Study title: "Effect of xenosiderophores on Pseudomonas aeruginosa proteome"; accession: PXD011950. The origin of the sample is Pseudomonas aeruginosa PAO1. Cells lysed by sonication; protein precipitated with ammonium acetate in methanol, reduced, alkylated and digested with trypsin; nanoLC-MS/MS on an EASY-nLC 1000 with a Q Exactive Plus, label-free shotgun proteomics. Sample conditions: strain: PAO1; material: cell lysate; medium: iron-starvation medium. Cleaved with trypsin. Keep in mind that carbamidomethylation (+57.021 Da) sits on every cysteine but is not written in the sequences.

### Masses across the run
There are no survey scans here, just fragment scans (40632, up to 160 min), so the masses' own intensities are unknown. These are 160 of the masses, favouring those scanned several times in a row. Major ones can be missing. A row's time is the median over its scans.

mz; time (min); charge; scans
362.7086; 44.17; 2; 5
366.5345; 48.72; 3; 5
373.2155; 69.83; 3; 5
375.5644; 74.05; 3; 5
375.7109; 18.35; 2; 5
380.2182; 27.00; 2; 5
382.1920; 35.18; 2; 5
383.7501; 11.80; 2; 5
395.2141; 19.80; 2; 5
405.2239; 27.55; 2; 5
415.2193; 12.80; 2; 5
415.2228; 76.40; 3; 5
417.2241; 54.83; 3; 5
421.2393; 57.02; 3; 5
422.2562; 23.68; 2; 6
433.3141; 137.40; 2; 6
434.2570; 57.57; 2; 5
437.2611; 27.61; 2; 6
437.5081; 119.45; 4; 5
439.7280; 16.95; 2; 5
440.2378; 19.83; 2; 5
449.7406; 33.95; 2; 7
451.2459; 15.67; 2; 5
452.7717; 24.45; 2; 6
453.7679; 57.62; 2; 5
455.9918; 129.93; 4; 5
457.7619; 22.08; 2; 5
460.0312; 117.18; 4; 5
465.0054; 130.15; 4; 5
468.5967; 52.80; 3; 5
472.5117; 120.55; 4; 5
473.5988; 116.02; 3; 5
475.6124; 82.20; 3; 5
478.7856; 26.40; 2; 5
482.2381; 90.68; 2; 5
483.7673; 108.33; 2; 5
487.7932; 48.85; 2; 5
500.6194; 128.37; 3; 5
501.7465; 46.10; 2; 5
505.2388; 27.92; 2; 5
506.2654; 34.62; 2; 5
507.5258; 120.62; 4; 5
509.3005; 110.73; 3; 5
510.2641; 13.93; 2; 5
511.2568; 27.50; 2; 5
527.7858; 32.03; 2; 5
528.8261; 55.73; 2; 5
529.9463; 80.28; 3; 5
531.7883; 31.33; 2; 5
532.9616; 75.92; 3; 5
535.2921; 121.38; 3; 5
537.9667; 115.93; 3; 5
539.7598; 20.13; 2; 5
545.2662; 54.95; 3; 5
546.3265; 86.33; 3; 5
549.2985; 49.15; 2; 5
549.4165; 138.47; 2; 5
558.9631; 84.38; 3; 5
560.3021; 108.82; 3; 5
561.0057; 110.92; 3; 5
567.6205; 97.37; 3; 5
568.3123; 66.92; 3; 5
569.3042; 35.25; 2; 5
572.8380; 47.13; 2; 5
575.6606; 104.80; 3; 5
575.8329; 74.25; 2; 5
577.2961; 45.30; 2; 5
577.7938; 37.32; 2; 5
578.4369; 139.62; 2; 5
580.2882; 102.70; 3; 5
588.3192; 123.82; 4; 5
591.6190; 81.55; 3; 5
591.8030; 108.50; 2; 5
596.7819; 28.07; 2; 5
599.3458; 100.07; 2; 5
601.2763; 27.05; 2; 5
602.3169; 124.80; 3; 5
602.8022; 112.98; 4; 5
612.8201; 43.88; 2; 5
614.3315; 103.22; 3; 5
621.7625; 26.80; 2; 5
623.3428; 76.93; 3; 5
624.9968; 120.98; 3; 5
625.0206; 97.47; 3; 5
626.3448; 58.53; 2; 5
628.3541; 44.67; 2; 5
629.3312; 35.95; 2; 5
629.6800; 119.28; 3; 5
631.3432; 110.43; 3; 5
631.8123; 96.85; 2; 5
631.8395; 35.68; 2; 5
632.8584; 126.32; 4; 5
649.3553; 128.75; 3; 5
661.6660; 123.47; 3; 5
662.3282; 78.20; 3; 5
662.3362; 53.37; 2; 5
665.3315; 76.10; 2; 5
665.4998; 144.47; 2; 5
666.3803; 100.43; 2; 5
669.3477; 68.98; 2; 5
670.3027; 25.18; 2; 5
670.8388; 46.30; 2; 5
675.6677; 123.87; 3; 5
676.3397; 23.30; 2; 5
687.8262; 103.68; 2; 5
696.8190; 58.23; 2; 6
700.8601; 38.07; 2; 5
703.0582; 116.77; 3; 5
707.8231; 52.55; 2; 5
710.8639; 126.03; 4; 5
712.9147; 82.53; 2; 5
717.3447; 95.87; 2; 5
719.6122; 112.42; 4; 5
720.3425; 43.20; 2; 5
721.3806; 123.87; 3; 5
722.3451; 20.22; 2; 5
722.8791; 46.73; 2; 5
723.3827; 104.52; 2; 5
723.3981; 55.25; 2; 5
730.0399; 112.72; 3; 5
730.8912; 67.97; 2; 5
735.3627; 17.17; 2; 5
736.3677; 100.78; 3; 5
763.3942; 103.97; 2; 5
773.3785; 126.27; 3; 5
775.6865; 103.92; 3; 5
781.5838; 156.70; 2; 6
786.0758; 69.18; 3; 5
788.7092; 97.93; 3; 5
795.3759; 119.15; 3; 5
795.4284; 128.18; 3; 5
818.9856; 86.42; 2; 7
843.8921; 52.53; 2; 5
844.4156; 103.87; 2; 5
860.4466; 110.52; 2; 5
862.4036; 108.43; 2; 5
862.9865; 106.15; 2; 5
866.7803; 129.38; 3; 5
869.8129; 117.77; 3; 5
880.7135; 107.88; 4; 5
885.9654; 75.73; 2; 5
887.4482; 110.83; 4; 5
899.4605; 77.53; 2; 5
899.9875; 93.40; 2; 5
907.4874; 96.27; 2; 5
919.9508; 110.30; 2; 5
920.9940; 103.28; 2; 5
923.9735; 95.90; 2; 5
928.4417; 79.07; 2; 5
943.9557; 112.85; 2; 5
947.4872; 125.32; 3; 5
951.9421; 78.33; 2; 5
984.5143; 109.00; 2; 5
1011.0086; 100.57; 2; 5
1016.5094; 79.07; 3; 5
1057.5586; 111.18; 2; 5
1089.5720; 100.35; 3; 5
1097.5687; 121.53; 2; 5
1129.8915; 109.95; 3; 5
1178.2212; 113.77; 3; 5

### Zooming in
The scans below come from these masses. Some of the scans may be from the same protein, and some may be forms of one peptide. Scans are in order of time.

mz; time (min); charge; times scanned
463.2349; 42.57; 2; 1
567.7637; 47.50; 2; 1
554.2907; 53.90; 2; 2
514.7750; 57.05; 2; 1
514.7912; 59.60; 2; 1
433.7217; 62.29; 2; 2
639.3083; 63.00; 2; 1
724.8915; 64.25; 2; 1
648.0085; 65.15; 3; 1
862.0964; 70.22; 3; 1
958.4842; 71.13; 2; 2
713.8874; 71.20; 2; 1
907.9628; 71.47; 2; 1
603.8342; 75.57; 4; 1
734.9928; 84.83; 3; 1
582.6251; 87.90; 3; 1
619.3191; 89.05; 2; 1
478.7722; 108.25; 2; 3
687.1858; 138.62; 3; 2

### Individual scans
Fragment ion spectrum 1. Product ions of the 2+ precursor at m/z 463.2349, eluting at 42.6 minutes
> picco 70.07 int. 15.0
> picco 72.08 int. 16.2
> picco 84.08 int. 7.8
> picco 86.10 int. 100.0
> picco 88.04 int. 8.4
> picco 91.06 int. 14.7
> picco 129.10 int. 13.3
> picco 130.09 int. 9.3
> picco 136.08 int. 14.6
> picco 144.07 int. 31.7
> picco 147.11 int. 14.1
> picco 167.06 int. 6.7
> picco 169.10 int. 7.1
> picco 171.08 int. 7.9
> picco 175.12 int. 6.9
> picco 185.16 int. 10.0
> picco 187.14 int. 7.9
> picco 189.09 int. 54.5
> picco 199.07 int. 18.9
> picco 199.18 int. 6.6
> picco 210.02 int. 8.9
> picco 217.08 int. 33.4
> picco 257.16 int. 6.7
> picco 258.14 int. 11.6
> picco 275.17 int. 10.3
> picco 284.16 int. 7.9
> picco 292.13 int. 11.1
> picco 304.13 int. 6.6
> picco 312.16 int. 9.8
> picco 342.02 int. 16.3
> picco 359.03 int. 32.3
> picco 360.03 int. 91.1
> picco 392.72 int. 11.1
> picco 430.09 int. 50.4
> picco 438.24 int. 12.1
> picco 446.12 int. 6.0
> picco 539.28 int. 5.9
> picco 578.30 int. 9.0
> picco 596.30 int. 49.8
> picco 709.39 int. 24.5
Proposed sequence: DTLGTYQK
Posterior probability: 0.99
Source protein: Outer membrane protein OprM (oprM, Q51487)
Peak identities:
* 84.08 = Imm-K-17
* 86.10 = Imm-L/I
* 88.04 = a1
* 129.10 = y1-18
* 130.09 = y1-17
* 136.08 = Imm-Y
* 147.11 = y1
* 189.09 = a2
* 199.07 = b2-18
* 217.08 = b2
* 257.16 = y2-18
* 258.14 = y2-17
* 275.17 = y2
* 292.13 = int YQ
* 312.16 = b3-18
* 438.24 = y3
* 539.28 = y4
* 578.30 = y5-18
* 596.30 = y5
* 709.39 = y6

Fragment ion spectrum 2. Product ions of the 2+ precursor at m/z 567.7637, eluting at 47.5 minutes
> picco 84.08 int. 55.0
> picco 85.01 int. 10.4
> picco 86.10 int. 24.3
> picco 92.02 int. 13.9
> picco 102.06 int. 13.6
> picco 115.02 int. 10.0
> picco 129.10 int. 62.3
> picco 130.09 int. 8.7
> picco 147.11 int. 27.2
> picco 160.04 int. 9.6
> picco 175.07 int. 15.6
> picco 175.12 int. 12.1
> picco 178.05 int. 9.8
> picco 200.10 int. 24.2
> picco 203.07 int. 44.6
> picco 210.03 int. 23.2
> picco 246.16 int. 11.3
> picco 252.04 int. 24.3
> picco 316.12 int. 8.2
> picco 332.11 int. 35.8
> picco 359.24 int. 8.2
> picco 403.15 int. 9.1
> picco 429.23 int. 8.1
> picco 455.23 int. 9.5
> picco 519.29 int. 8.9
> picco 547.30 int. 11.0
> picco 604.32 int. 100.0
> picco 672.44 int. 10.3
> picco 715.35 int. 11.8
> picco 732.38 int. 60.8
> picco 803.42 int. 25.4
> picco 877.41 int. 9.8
Proposed sequence: SDEAQGGMLAR
Posterior probability: 0.99
Source protein: Chromosome partition protein Smc (smc, Q9I3I6)
Peak identities:
* 86.10 = Imm-L/I
* 102.06 = Imm-E
* 175.07 = a2
* 175.12 = y1
* 200.10 = int AQ
* 203.07 = b2
* 246.16 = y2
* 316.12 = int DEA
* 332.11 = b3
* 359.24 = y3
* 403.15 = b4
* 547.30 = y5
* 604.32 = y6
* 715.35 = y7-17
* 732.38 = y7
* 803.42 = y8

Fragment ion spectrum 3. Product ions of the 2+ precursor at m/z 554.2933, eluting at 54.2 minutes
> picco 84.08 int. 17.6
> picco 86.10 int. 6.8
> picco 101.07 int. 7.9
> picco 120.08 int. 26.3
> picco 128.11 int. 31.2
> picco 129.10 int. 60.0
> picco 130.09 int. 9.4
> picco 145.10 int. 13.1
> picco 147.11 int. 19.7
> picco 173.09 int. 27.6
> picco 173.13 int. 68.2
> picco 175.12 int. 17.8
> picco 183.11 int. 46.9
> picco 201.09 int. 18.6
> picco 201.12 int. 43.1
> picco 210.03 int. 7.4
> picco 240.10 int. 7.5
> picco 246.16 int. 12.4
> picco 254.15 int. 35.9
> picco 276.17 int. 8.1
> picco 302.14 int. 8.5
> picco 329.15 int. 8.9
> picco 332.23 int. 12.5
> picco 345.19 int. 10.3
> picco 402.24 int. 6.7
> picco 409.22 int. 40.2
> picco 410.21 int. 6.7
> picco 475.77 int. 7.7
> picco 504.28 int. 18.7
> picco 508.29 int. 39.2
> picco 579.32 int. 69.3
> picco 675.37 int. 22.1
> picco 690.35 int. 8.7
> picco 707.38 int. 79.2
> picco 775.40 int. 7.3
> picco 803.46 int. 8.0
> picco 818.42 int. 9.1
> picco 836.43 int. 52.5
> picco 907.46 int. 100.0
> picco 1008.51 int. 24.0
Proposed sequence: VTAEQAVYAR
Posterior probability: 0.99
Source protein: ProQ/FinO domain-containing protein (PA2582, Q9I0Q4)
Peak identities:
* 101.07 = Imm-Q
* 145.10 = int TA-28
* 173.09 = int TA
* 173.13 = a2
* 175.12 = y1
* 183.11 = b2-18
* 201.09 = int AE
* 201.12 = b2
* 246.16 = y2
* 254.15 = b3-18
* 302.14 = int TAE
* 329.15 = int AEQ
* 409.22 = y3
* 508.29 = y4
* 579.32 = y5
* 690.35 = y6-17
* 707.38 = y6
* 818.42 = y7-18
* 836.43 = y7
* 907.46 = y8
* 1008.51 = y9

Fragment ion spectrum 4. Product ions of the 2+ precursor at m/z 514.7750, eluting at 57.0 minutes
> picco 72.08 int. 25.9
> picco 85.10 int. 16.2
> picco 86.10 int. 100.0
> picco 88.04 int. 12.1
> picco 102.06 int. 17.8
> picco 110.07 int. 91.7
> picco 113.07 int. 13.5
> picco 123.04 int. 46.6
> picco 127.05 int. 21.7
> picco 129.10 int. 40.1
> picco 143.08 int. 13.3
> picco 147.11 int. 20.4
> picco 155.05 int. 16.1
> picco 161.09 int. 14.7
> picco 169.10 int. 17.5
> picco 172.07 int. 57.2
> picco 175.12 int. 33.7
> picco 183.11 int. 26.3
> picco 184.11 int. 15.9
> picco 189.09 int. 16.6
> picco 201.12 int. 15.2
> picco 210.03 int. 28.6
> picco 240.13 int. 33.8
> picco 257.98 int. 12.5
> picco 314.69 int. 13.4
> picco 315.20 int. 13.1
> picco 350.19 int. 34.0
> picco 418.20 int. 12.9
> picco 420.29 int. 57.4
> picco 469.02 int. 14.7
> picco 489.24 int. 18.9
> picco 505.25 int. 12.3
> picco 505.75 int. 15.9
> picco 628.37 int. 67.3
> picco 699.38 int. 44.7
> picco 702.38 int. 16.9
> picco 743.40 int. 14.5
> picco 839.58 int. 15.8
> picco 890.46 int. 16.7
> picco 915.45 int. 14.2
Proposed sequence: ISEPLADAGR
Posterior probability: 0.90
Source protein: 5-formyltetrahydrofolate cyclo-ligase (PA5228, Q9HTW2)
Peak identities:
* 86.10 = Imm-L/I
* 88.04 = Imm-D
* 102.06 = Imm-E
* 175.12 = y1
* 183.11 = b2-18
* 201.12 = b2
* 350.19 = y7^2+
* 418.20 = y4
* 489.24 = y5
* 699.38 = y7
* 915.45 = y9

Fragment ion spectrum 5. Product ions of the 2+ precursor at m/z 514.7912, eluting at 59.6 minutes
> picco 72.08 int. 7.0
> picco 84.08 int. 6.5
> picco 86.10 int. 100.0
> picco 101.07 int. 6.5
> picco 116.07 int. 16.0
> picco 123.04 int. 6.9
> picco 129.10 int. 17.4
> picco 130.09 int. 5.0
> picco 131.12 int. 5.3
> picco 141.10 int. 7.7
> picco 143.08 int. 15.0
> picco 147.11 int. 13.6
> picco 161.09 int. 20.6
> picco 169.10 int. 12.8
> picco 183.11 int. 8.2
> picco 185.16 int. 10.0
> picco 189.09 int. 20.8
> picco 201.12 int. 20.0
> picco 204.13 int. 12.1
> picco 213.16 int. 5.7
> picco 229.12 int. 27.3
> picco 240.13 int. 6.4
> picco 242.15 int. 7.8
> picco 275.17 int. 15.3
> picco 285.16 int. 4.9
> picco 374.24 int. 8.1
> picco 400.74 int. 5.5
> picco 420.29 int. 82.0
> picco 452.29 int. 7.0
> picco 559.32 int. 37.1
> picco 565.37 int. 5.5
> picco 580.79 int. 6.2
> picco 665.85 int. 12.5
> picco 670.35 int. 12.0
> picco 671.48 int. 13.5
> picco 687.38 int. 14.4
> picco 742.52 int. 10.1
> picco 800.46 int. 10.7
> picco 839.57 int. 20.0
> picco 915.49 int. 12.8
Proposed sequence: LDLQGQVAGK
Posterior probability: 0.99
Source protein: ProQ/FinO domain-containing protein (PA2582, Q9I0Q4)
Peak identities:
* 72.08 = Imm-V
* 84.08 = Imm-K-17
* 86.10 = Imm-L/I
* 101.07 = Imm-Q
* 129.10 = y1-18
* 130.09 = y1-17
* 147.11 = y1
* 201.12 = a2
* 204.13 = y2
* 229.12 = b2
* 242.15 = int LQ
* 275.17 = y3
* 285.16 = int GQV
* 374.24 = y4
* 400.74 = y8^2+
* 559.32 = y6
* 670.35 = y7-17
* 687.38 = y7
* 800.46 = y8
* 915.49 = y9

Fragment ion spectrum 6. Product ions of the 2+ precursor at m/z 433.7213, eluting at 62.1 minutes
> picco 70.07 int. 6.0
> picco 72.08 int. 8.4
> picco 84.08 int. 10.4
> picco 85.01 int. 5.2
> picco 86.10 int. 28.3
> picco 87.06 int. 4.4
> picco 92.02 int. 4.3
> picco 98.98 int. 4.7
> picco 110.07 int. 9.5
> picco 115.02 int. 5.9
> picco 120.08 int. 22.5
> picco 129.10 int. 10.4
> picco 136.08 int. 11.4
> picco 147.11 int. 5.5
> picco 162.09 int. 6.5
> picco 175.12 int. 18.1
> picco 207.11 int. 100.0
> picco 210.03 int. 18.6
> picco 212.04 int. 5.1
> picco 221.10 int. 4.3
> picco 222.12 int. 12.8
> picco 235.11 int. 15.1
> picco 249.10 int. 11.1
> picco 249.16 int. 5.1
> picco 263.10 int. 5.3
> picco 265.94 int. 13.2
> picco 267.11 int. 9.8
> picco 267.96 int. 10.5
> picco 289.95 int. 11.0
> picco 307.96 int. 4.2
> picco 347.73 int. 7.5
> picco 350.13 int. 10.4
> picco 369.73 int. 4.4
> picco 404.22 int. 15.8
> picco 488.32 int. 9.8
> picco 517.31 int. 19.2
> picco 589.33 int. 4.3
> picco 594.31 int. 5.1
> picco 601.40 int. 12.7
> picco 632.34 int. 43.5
Proposed sequence: SFDLTQR
Posterior probability: 0.95
Source protein: Outer membrane protein OprM (oprM, Q51487)
Peak identities:
* 86.10 = Imm-L/I
* 120.08 = Imm-F
* 175.12 = y1
* 207.11 = a2
* 235.11 = b2
* 263.10 = int FD
* 350.13 = b3
* 404.22 = y3
* 517.31 = y4
* 632.34 = y5

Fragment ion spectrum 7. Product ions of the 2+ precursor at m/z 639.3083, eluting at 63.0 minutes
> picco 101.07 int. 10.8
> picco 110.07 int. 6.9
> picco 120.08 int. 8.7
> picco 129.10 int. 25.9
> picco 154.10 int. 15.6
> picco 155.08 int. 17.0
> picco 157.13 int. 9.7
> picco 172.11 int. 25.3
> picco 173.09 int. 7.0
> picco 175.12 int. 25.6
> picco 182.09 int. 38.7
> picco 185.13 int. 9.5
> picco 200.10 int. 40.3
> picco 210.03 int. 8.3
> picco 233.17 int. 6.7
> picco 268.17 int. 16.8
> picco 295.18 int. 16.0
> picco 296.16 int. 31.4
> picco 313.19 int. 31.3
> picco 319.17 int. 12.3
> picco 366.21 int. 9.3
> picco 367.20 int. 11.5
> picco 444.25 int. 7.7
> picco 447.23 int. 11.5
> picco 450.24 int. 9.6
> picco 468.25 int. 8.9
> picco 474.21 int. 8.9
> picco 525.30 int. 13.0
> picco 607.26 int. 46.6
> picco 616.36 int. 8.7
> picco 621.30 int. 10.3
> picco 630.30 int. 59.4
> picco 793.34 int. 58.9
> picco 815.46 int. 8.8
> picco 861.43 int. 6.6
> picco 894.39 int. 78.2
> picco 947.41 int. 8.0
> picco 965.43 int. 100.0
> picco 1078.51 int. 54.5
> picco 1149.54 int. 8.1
Proposed sequence: QAIATWCQGSR
Posterior probability: 0.99
Source protein: ProQ/FinO domain-containing protein (PA2582, Q9I0Q4)
Peak identities:
* 101.07 = a1
* 155.08 = int AT-18
* 157.13 = int AI-28
* 172.11 = a2
* 173.09 = int AT
* 175.12 = y1
* 182.09 = b2-18
* 185.13 = int AI
* 200.10 = b2
* 295.18 = b3-18
* 296.16 = b3-17
* 313.19 = b3
* 319.17 = y3
* 366.21 = b4-18
* 367.20 = b4-17
* 447.23 = y4
* 468.25 = b5-17
* 474.21 = y8-18^2+
* 607.26 = y5
* 630.30 = precursor-18^2+
* 793.34 = y6
* 894.39 = y7
* 947.41 = y8-18
* 965.43 = y8
* 1078.51 = y9
* 1149.54 = y10

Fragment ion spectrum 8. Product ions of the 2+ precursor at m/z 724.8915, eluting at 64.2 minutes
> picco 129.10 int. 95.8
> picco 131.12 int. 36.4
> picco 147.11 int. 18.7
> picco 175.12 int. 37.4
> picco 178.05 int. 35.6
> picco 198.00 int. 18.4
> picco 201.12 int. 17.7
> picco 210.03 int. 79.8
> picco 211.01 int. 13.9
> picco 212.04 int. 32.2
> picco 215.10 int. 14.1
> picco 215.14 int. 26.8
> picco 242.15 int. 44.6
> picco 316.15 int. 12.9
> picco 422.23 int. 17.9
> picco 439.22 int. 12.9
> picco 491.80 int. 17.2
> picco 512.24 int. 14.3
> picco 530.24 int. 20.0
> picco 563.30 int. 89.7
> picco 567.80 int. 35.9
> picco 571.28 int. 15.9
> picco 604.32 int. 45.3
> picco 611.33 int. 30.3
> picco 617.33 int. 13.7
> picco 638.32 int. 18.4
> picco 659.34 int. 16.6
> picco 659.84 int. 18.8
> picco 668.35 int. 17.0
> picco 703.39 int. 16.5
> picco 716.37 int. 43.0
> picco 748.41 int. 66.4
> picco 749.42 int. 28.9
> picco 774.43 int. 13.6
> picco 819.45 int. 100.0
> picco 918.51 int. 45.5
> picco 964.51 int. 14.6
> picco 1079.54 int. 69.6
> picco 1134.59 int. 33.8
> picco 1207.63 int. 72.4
Proposed sequence: IQKDINVAQYEK
Posterior probability: 0.99
Source protein: Outer membrane protein OprM (oprM, Q51487)
Peak identities:
* 129.10 = y1-18
* 147.11 = y1
* 242.15 = b2
* 439.22 = y3
* 604.32 = y10^2+
* 638.32 = y5
* 659.34 = y11-18^2+
* 659.84 = y11-17^2+
* 668.35 = y11^2+
* 716.37 = precursor-17^2+
* 964.51 = y8
* 1079.54 = y9
* 1207.63 = y10
Likely also present: VDVSEVAGKPGAYR (2+, m/z 724.38): y1 175.12, b2 215.10, b5 530.24, y5 563.30, y7 748.41, y8 819.45, y11 1134.59

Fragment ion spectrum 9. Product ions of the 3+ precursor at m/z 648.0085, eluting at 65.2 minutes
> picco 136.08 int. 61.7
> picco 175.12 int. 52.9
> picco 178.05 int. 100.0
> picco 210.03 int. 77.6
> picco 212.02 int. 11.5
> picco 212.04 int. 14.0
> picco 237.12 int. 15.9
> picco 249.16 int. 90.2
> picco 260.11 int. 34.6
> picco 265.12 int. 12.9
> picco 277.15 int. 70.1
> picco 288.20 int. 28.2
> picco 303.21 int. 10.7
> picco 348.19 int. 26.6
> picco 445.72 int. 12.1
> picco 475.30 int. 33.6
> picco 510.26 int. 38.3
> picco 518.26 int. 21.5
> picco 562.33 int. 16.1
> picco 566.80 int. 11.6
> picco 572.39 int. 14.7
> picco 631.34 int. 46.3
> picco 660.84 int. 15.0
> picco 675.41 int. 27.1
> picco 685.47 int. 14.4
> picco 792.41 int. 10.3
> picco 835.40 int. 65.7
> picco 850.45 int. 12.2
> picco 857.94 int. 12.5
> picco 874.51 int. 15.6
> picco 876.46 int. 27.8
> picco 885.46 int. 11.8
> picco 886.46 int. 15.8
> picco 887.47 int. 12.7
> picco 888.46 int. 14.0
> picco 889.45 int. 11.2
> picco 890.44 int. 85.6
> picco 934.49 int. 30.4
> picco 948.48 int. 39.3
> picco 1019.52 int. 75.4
Proposed sequence: LNDQQQAAAQQAIASTRK
Posterior probability: 0.80
Source protein: Peptide chain release factor 1 (prfA, P42806), if the peptide is right
Peak identities:
* 303.21 = y2
* 562.33 = y5
* 675.41 = y6
* 857.94 = y16^2+
* 874.51 = y8
* 889.45 = b17-18^2+

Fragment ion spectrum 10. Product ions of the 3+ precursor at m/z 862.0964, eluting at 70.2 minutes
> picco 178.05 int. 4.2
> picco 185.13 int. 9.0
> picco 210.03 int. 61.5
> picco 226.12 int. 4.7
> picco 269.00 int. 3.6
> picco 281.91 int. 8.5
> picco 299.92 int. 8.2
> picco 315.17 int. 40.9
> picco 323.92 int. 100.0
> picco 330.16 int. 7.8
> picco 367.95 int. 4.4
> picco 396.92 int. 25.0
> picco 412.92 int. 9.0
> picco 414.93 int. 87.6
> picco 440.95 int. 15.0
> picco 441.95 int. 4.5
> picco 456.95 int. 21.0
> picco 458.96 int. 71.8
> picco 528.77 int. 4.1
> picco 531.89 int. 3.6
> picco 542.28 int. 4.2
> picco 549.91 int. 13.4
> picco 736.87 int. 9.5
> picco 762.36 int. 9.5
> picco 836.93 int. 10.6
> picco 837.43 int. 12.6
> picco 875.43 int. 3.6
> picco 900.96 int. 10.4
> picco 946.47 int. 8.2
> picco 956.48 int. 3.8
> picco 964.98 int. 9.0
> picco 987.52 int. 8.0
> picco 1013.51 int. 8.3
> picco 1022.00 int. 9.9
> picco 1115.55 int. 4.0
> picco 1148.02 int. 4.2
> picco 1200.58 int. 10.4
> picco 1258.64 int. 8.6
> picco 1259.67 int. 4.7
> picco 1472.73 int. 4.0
Proposed sequence: ALGGGWNQQTVTQQQTAKKEDPQA
Posterior probability: 0.90
Source protein: Outer membrane protein OprM (oprM, Q51487)
Peak identities:
* 185.13 = b2
* 315.17 = y3
* 542.28 = b6
* 736.87 = y13^2+
* 836.93 = y15^2+
* 837.43 = y15^2+ 13C
* 900.96 = y16^2+
* 956.48 = y17-17^2+
* 964.98 = y17^2+
* 987.52 = y9
* 1013.51 = y18-17^2+
* 1022.00 = y18^2+
* 1115.55 = y10
* 1200.58 = y22^2+
* 1472.73 = y13

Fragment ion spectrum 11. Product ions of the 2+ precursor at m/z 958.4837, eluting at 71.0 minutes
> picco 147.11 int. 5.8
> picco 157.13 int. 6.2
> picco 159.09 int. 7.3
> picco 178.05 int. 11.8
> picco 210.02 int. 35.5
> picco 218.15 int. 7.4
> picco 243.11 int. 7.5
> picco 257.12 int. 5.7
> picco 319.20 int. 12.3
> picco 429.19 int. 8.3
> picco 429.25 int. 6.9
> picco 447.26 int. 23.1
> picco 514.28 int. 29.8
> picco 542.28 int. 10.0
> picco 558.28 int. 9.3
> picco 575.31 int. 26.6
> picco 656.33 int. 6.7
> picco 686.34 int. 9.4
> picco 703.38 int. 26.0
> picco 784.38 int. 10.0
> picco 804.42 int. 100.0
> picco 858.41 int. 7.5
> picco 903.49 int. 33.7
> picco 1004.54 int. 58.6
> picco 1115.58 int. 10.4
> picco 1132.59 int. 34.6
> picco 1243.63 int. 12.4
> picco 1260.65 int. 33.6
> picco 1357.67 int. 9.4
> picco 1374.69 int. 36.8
Compared with scan 10, the neutral mass is about 668.31 Da lighter. Recurring here: that scan's b6. Moved by the same mass: that scan's y9 to 319.20 (y3 here), y13 to 804.42 (y7 here).
Proposed sequence: ALGGGWNQQTVTQQQTAK
Posterior probability: 0.99
Source protein: Outer membrane protein OprM (oprM, Q51487)
Peak identities:
* 147.11 = y1
* 157.13 = a2
* 159.09 = Imm-W
* 218.15 = y2
* 243.11 = int NQ
* 257.12 = int QQ
* 319.20 = y3
* 429.25 = y4-18
* 447.26 = y4
* 514.28 = a6
* 542.28 = b6
* 558.28 = y5-17
* 575.31 = y5
* 686.34 = y6-17
* 703.38 = y6
* 784.38 = b8
* 804.42 = y7
* 903.49 = y8
* 1004.54 = y9
* 1115.58 = y10-17
* 1132.59 = y10
* 1243.63 = y11-17
* 1260.65 = y11
* 1357.67 = y12-17
* 1374.69 = y12

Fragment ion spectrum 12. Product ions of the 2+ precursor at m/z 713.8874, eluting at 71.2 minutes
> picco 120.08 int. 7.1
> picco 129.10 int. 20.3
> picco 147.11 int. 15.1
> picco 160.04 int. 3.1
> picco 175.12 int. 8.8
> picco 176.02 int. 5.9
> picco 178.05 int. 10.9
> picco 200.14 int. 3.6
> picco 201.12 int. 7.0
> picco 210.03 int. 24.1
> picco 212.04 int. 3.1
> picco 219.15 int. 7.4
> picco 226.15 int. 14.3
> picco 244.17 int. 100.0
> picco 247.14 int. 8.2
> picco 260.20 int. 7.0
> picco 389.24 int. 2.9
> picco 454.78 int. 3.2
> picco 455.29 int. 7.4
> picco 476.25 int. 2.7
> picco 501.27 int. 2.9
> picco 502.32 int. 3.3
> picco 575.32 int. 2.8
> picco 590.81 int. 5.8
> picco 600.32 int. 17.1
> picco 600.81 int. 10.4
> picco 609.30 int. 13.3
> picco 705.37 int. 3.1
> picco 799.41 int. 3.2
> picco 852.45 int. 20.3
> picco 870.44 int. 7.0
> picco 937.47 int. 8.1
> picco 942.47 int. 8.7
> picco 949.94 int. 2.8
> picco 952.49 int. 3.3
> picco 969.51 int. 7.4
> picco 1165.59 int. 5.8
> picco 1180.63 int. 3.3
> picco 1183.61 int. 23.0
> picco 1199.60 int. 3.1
Proposed sequence: VFTNIHSAVVDPK
Posterior probability: 0.99
Source protein: dCTP deaminase (dcd, Q9HYC9)
Peak identities:
* 120.08 = Imm-F
* 129.10 = y1-18
* 147.11 = y1
* 219.15 = a2
* 226.15 = y2-18
* 244.17 = y2
* 247.14 = b2
* 476.25 = b9-18^2+
* 575.32 = b5
* 590.81 = y11^2+
* 705.37 = precursor-17^2+
* 799.41 = b7
* 852.45 = y8
* 870.44 = b8
* 952.49 = b9-17
* 969.51 = b9
* 1165.59 = b11-18
* 1180.63 = y11
* 1183.61 = b11

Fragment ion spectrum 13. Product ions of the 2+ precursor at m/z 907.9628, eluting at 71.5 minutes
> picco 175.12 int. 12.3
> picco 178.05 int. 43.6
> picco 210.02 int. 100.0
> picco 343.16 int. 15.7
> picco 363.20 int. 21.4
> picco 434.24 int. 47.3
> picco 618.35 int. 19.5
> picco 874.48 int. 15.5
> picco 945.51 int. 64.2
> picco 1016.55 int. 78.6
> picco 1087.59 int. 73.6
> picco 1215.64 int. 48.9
Proposed sequence: LNDQQQAAAQQAIASTR isolated at M+1
Posterior probability: 0.99
Source protein: Peptide chain release factor 1 (prfA, P42806)
Peak identities:
* 175.12 = y1
* 343.16 = b3
* 363.20 = y3
* 434.24 = y4
* 618.35 = y6
* 874.48 = y8
* 945.51 = y9
* 1016.55 = y10
* 1087.59 = y11
* 1215.64 = y12

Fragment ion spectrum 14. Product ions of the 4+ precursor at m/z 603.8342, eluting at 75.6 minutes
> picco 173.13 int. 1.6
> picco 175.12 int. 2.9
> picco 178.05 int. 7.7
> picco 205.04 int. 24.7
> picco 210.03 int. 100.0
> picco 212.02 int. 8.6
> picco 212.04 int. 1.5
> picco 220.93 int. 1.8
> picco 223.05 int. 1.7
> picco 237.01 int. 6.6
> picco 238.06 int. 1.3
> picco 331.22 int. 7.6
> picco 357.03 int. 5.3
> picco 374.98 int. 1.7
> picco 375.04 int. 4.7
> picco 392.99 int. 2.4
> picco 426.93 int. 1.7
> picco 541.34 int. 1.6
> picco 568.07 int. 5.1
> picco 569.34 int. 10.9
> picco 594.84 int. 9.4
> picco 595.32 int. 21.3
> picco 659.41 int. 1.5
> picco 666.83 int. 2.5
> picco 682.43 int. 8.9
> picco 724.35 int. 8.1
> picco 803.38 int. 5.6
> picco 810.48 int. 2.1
Proposed sequence: none found

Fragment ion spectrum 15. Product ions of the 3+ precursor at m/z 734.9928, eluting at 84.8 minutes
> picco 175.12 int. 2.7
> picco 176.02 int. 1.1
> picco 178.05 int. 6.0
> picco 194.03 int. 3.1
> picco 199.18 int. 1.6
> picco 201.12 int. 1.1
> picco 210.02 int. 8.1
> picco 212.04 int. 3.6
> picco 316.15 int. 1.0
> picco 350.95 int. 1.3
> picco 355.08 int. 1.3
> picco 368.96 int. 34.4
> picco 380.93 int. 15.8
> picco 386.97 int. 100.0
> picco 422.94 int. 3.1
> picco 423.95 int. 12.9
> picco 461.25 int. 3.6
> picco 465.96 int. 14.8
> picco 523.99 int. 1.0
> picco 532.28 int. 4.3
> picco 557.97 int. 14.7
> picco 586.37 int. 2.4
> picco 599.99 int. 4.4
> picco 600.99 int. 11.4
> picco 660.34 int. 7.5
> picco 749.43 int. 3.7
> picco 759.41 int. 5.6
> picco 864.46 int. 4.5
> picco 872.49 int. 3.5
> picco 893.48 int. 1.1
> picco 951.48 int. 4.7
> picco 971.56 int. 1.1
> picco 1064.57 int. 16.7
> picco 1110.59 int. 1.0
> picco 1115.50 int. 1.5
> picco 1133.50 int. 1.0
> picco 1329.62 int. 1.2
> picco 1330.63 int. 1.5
Proposed sequence: unidentified
A peptide near this m/z would explain some peaks: AIMEAADKTDSPVIVQASAGAR (3+, m/z 734.38): y1 175.12, y5 461.25, y6 532.28, y7 660.34, y8 759.41, y9 872.49, y10 971.56

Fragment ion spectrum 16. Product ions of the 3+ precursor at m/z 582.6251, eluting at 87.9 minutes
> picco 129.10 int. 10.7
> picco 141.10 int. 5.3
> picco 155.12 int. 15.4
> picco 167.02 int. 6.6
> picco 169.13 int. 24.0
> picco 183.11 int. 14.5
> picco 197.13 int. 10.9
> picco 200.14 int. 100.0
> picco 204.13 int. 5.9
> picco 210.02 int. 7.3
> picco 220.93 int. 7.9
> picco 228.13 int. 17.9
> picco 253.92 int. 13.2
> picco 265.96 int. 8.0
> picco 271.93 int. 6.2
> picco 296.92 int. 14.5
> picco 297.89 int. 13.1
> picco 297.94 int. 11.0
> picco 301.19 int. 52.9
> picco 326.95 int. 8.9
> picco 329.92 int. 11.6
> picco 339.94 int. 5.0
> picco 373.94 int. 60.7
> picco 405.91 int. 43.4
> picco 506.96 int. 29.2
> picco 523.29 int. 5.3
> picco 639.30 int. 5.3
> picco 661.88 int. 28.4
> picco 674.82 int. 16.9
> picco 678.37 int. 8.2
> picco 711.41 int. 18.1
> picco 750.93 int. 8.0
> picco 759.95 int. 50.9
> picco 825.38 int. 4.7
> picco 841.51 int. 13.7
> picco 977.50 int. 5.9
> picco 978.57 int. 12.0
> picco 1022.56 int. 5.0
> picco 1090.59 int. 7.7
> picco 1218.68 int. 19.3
Proposed sequence: GGLGLAEDRAEASIACR
Posterior probability: 0.60
Source protein: CreA protein (PA4564, Q9HVM0), if the peptide is right
Peak identities:
* 200.14 = a3
* 228.13 = b3
* 639.30 = y11^2+
* 674.82 = y12^2+

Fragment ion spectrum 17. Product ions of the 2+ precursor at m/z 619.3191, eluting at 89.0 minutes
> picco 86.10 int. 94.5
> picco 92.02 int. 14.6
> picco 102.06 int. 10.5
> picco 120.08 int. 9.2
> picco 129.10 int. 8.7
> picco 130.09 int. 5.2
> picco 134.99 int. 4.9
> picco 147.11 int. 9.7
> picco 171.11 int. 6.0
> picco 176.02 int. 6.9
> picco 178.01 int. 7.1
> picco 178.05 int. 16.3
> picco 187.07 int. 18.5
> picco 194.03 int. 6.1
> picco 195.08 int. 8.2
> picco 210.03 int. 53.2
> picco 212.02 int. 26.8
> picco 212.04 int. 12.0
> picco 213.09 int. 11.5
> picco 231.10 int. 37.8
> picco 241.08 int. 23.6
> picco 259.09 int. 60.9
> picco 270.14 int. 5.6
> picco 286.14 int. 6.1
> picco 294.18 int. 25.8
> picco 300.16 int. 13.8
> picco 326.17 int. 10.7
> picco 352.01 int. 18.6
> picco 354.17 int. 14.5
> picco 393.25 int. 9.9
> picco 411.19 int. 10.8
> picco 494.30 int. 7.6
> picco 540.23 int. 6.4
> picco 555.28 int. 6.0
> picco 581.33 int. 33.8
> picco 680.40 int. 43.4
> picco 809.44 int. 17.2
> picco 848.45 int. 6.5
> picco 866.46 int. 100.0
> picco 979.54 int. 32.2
Proposed sequence: EEIGEVSTVFK
Posterior probability: 0.99
Source protein: CreA protein (PA4564, Q9HVM0)
Peak identities:
* 86.10 = Imm-L/I
* 102.06 = a1
* 120.08 = Imm-F
* 129.10 = y1-18
* 130.09 = y1-17
* 147.11 = y1
* 171.11 = int IG
* 187.07 = int GE
* 231.10 = a2
* 241.08 = b2-18
* 259.09 = b2
* 286.14 = int GEV
* 294.18 = y2
* 300.16 = int EIG
* 354.17 = b3-18
* 393.25 = y3
* 411.19 = b4-18
* 494.30 = y4
* 540.23 = b5-18
* 581.33 = y5
* 680.40 = y6
* 809.44 = y7
* 848.45 = y8-18
* 866.46 = y8
* 979.54 = y9

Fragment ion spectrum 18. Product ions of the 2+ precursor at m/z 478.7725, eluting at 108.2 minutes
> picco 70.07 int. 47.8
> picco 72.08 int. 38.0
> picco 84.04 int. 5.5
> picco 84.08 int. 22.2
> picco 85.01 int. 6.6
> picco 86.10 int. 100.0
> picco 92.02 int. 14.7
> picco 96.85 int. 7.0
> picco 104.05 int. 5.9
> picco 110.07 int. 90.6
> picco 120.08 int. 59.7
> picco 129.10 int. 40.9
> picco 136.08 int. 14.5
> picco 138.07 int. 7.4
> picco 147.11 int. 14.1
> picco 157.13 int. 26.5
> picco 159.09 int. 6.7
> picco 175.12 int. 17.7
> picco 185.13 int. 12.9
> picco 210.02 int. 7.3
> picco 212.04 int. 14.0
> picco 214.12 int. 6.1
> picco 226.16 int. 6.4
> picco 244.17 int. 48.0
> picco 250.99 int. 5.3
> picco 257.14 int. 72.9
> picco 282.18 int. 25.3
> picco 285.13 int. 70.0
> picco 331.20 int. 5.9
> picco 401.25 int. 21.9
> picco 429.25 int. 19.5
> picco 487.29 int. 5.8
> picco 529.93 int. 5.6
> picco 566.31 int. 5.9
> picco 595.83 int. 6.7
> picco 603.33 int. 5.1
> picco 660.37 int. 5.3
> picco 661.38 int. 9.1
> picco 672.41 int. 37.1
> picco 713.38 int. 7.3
Proposed sequence: HFPLAFPK
Posterior probability: 0.99
Source protein: ProQ/FinO domain-containing protein (PA2582, Q9I0Q4)
Peak identities:
* 70.07 = Imm-P
* 84.08 = Imm-K-17
* 86.10 = Imm-L/I
* 110.07 = Imm-H
* 120.08 = Imm-F
* 129.10 = y1-18
* 147.11 = y1
* 157.13 = int LA-28
* 185.13 = int LA
* 226.16 = y2-18
* 244.17 = y2
* 257.14 = a2
* 282.18 = int PLA
* 285.13 = b2
* 429.25 = int FPLA
* 566.31 = b5
* 672.41 = y6
* 713.38 = b6

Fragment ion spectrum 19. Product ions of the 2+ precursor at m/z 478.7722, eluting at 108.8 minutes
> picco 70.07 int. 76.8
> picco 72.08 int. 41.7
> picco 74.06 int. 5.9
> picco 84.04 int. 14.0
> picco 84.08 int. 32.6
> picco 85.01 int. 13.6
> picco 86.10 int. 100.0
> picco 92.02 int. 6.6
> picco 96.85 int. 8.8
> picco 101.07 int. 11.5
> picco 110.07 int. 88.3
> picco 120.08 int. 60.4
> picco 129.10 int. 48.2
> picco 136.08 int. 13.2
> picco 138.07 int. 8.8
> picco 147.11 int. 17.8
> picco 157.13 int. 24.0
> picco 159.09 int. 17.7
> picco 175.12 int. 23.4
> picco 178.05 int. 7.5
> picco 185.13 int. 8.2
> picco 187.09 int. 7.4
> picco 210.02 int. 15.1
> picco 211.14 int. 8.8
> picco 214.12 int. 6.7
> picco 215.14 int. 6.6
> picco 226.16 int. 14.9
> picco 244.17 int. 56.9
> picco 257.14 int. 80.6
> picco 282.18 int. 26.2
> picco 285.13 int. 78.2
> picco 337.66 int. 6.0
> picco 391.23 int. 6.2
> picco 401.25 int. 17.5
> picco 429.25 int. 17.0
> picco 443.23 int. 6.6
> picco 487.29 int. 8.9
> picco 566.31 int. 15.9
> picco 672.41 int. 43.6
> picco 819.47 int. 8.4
The same precursor as scan 18. Shared peaks include that scan's b2, b5, y1, y2 and y6.
Proposed sequence: HFPLAFPK
Posterior probability: 0.99
Source protein: ProQ/FinO domain-containing protein (PA2582, Q9I0Q4)
Peak identities:
* 70.07 = Imm-P
* 84.08 = Imm-K-17
* 86.10 = Imm-L/I
* 110.07 = Imm-H
* 120.08 = Imm-F
* 129.10 = y1-18
* 147.11 = y1
* 157.13 = int LA-28
* 185.13 = int LA
* 211.14 = int PL
* 226.16 = y2-18
* 244.17 = y2
* 257.14 = a2
* 282.18 = int PLA
* 285.13 = b2
* 391.23 = y3
* 429.25 = int FPLA
* 566.31 = b5
* 672.41 = y6
* 819.47 = y7

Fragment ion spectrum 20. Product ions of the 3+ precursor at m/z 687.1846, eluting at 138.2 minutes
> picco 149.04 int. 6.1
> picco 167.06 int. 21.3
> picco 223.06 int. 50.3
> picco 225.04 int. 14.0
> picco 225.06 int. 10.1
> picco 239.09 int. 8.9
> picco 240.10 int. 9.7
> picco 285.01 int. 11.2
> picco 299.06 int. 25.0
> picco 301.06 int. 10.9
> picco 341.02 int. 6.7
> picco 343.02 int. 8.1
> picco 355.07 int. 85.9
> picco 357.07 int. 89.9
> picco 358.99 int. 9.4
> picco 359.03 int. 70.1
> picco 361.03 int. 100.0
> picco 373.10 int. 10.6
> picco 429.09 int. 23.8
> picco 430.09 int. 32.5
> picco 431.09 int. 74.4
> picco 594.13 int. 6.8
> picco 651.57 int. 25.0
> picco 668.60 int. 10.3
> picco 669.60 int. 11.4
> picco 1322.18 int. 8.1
Proposed sequence: unassigned

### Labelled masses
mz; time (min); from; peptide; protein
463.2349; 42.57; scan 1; DTLGTYQK; oprM
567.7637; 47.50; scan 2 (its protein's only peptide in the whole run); SDEAQGGMLAR; smc (rests on one peptide)
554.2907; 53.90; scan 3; VTAEQAVYAR; ProQ/FinO domain-containing protein (Q9I0Q4)
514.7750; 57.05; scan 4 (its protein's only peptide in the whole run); ISEPLADAGR; 5-formyltetrahydrofolate cyclo-ligase (Q9HTW2) (rests on one peptide)
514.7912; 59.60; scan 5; LDLQGQVAGK; ProQ/FinO domain-containing protein (Q9I0Q4)
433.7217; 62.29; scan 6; SFDLTQR; oprM
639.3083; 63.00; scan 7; QAIATWCQGSR; ProQ/FinO domain-containing protein (Q9I0Q4)
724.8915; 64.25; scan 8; IQKDINVAQYEK; oprM
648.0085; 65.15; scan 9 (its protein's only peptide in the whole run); LNDQQQAAAQQAIASTRK (uncertain); prfA, if the peptide is right (rests on one peptide)
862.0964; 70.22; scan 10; ALGGGWNQQTVTQQQTAKKEDPQA; oprM
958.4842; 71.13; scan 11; ALGGGWNQQTVTQQQTAK; oprM
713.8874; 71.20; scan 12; VFTNIHSAVVDPK; dcd
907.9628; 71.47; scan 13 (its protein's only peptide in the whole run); LNDQQQAAAQQAIASTR isolated at M+1; prfA (rests on one peptide)
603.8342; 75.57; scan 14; no label; -
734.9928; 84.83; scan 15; no label; -
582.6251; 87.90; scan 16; GGLGLAEDRAEASIACR (uncertain); CreA protein (Q9HVM0), if the peptide is right
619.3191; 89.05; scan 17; EEIGEVSTVFK; CreA protein (Q9HVM0)
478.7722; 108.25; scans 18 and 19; HFPLAFPK; ProQ/FinO domain-containing protein (Q9I0Q4)
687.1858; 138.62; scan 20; no label; -

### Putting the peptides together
- Scans 1, 6, 8, 10 and 11: 5 peptides of Outer membrane protein OprM (oprM, Q51487). These scans cover residues 197-211, 366-377 and 462-485 of its 485 residues.
- Scans 3, 5, 7, 18 and 19: 4 peptides of ProQ/FinO domain-containing protein (PA2582, Q9I0Q4). These scans cover residues 51-58, 90-100 and 112-131 of its 177 residues.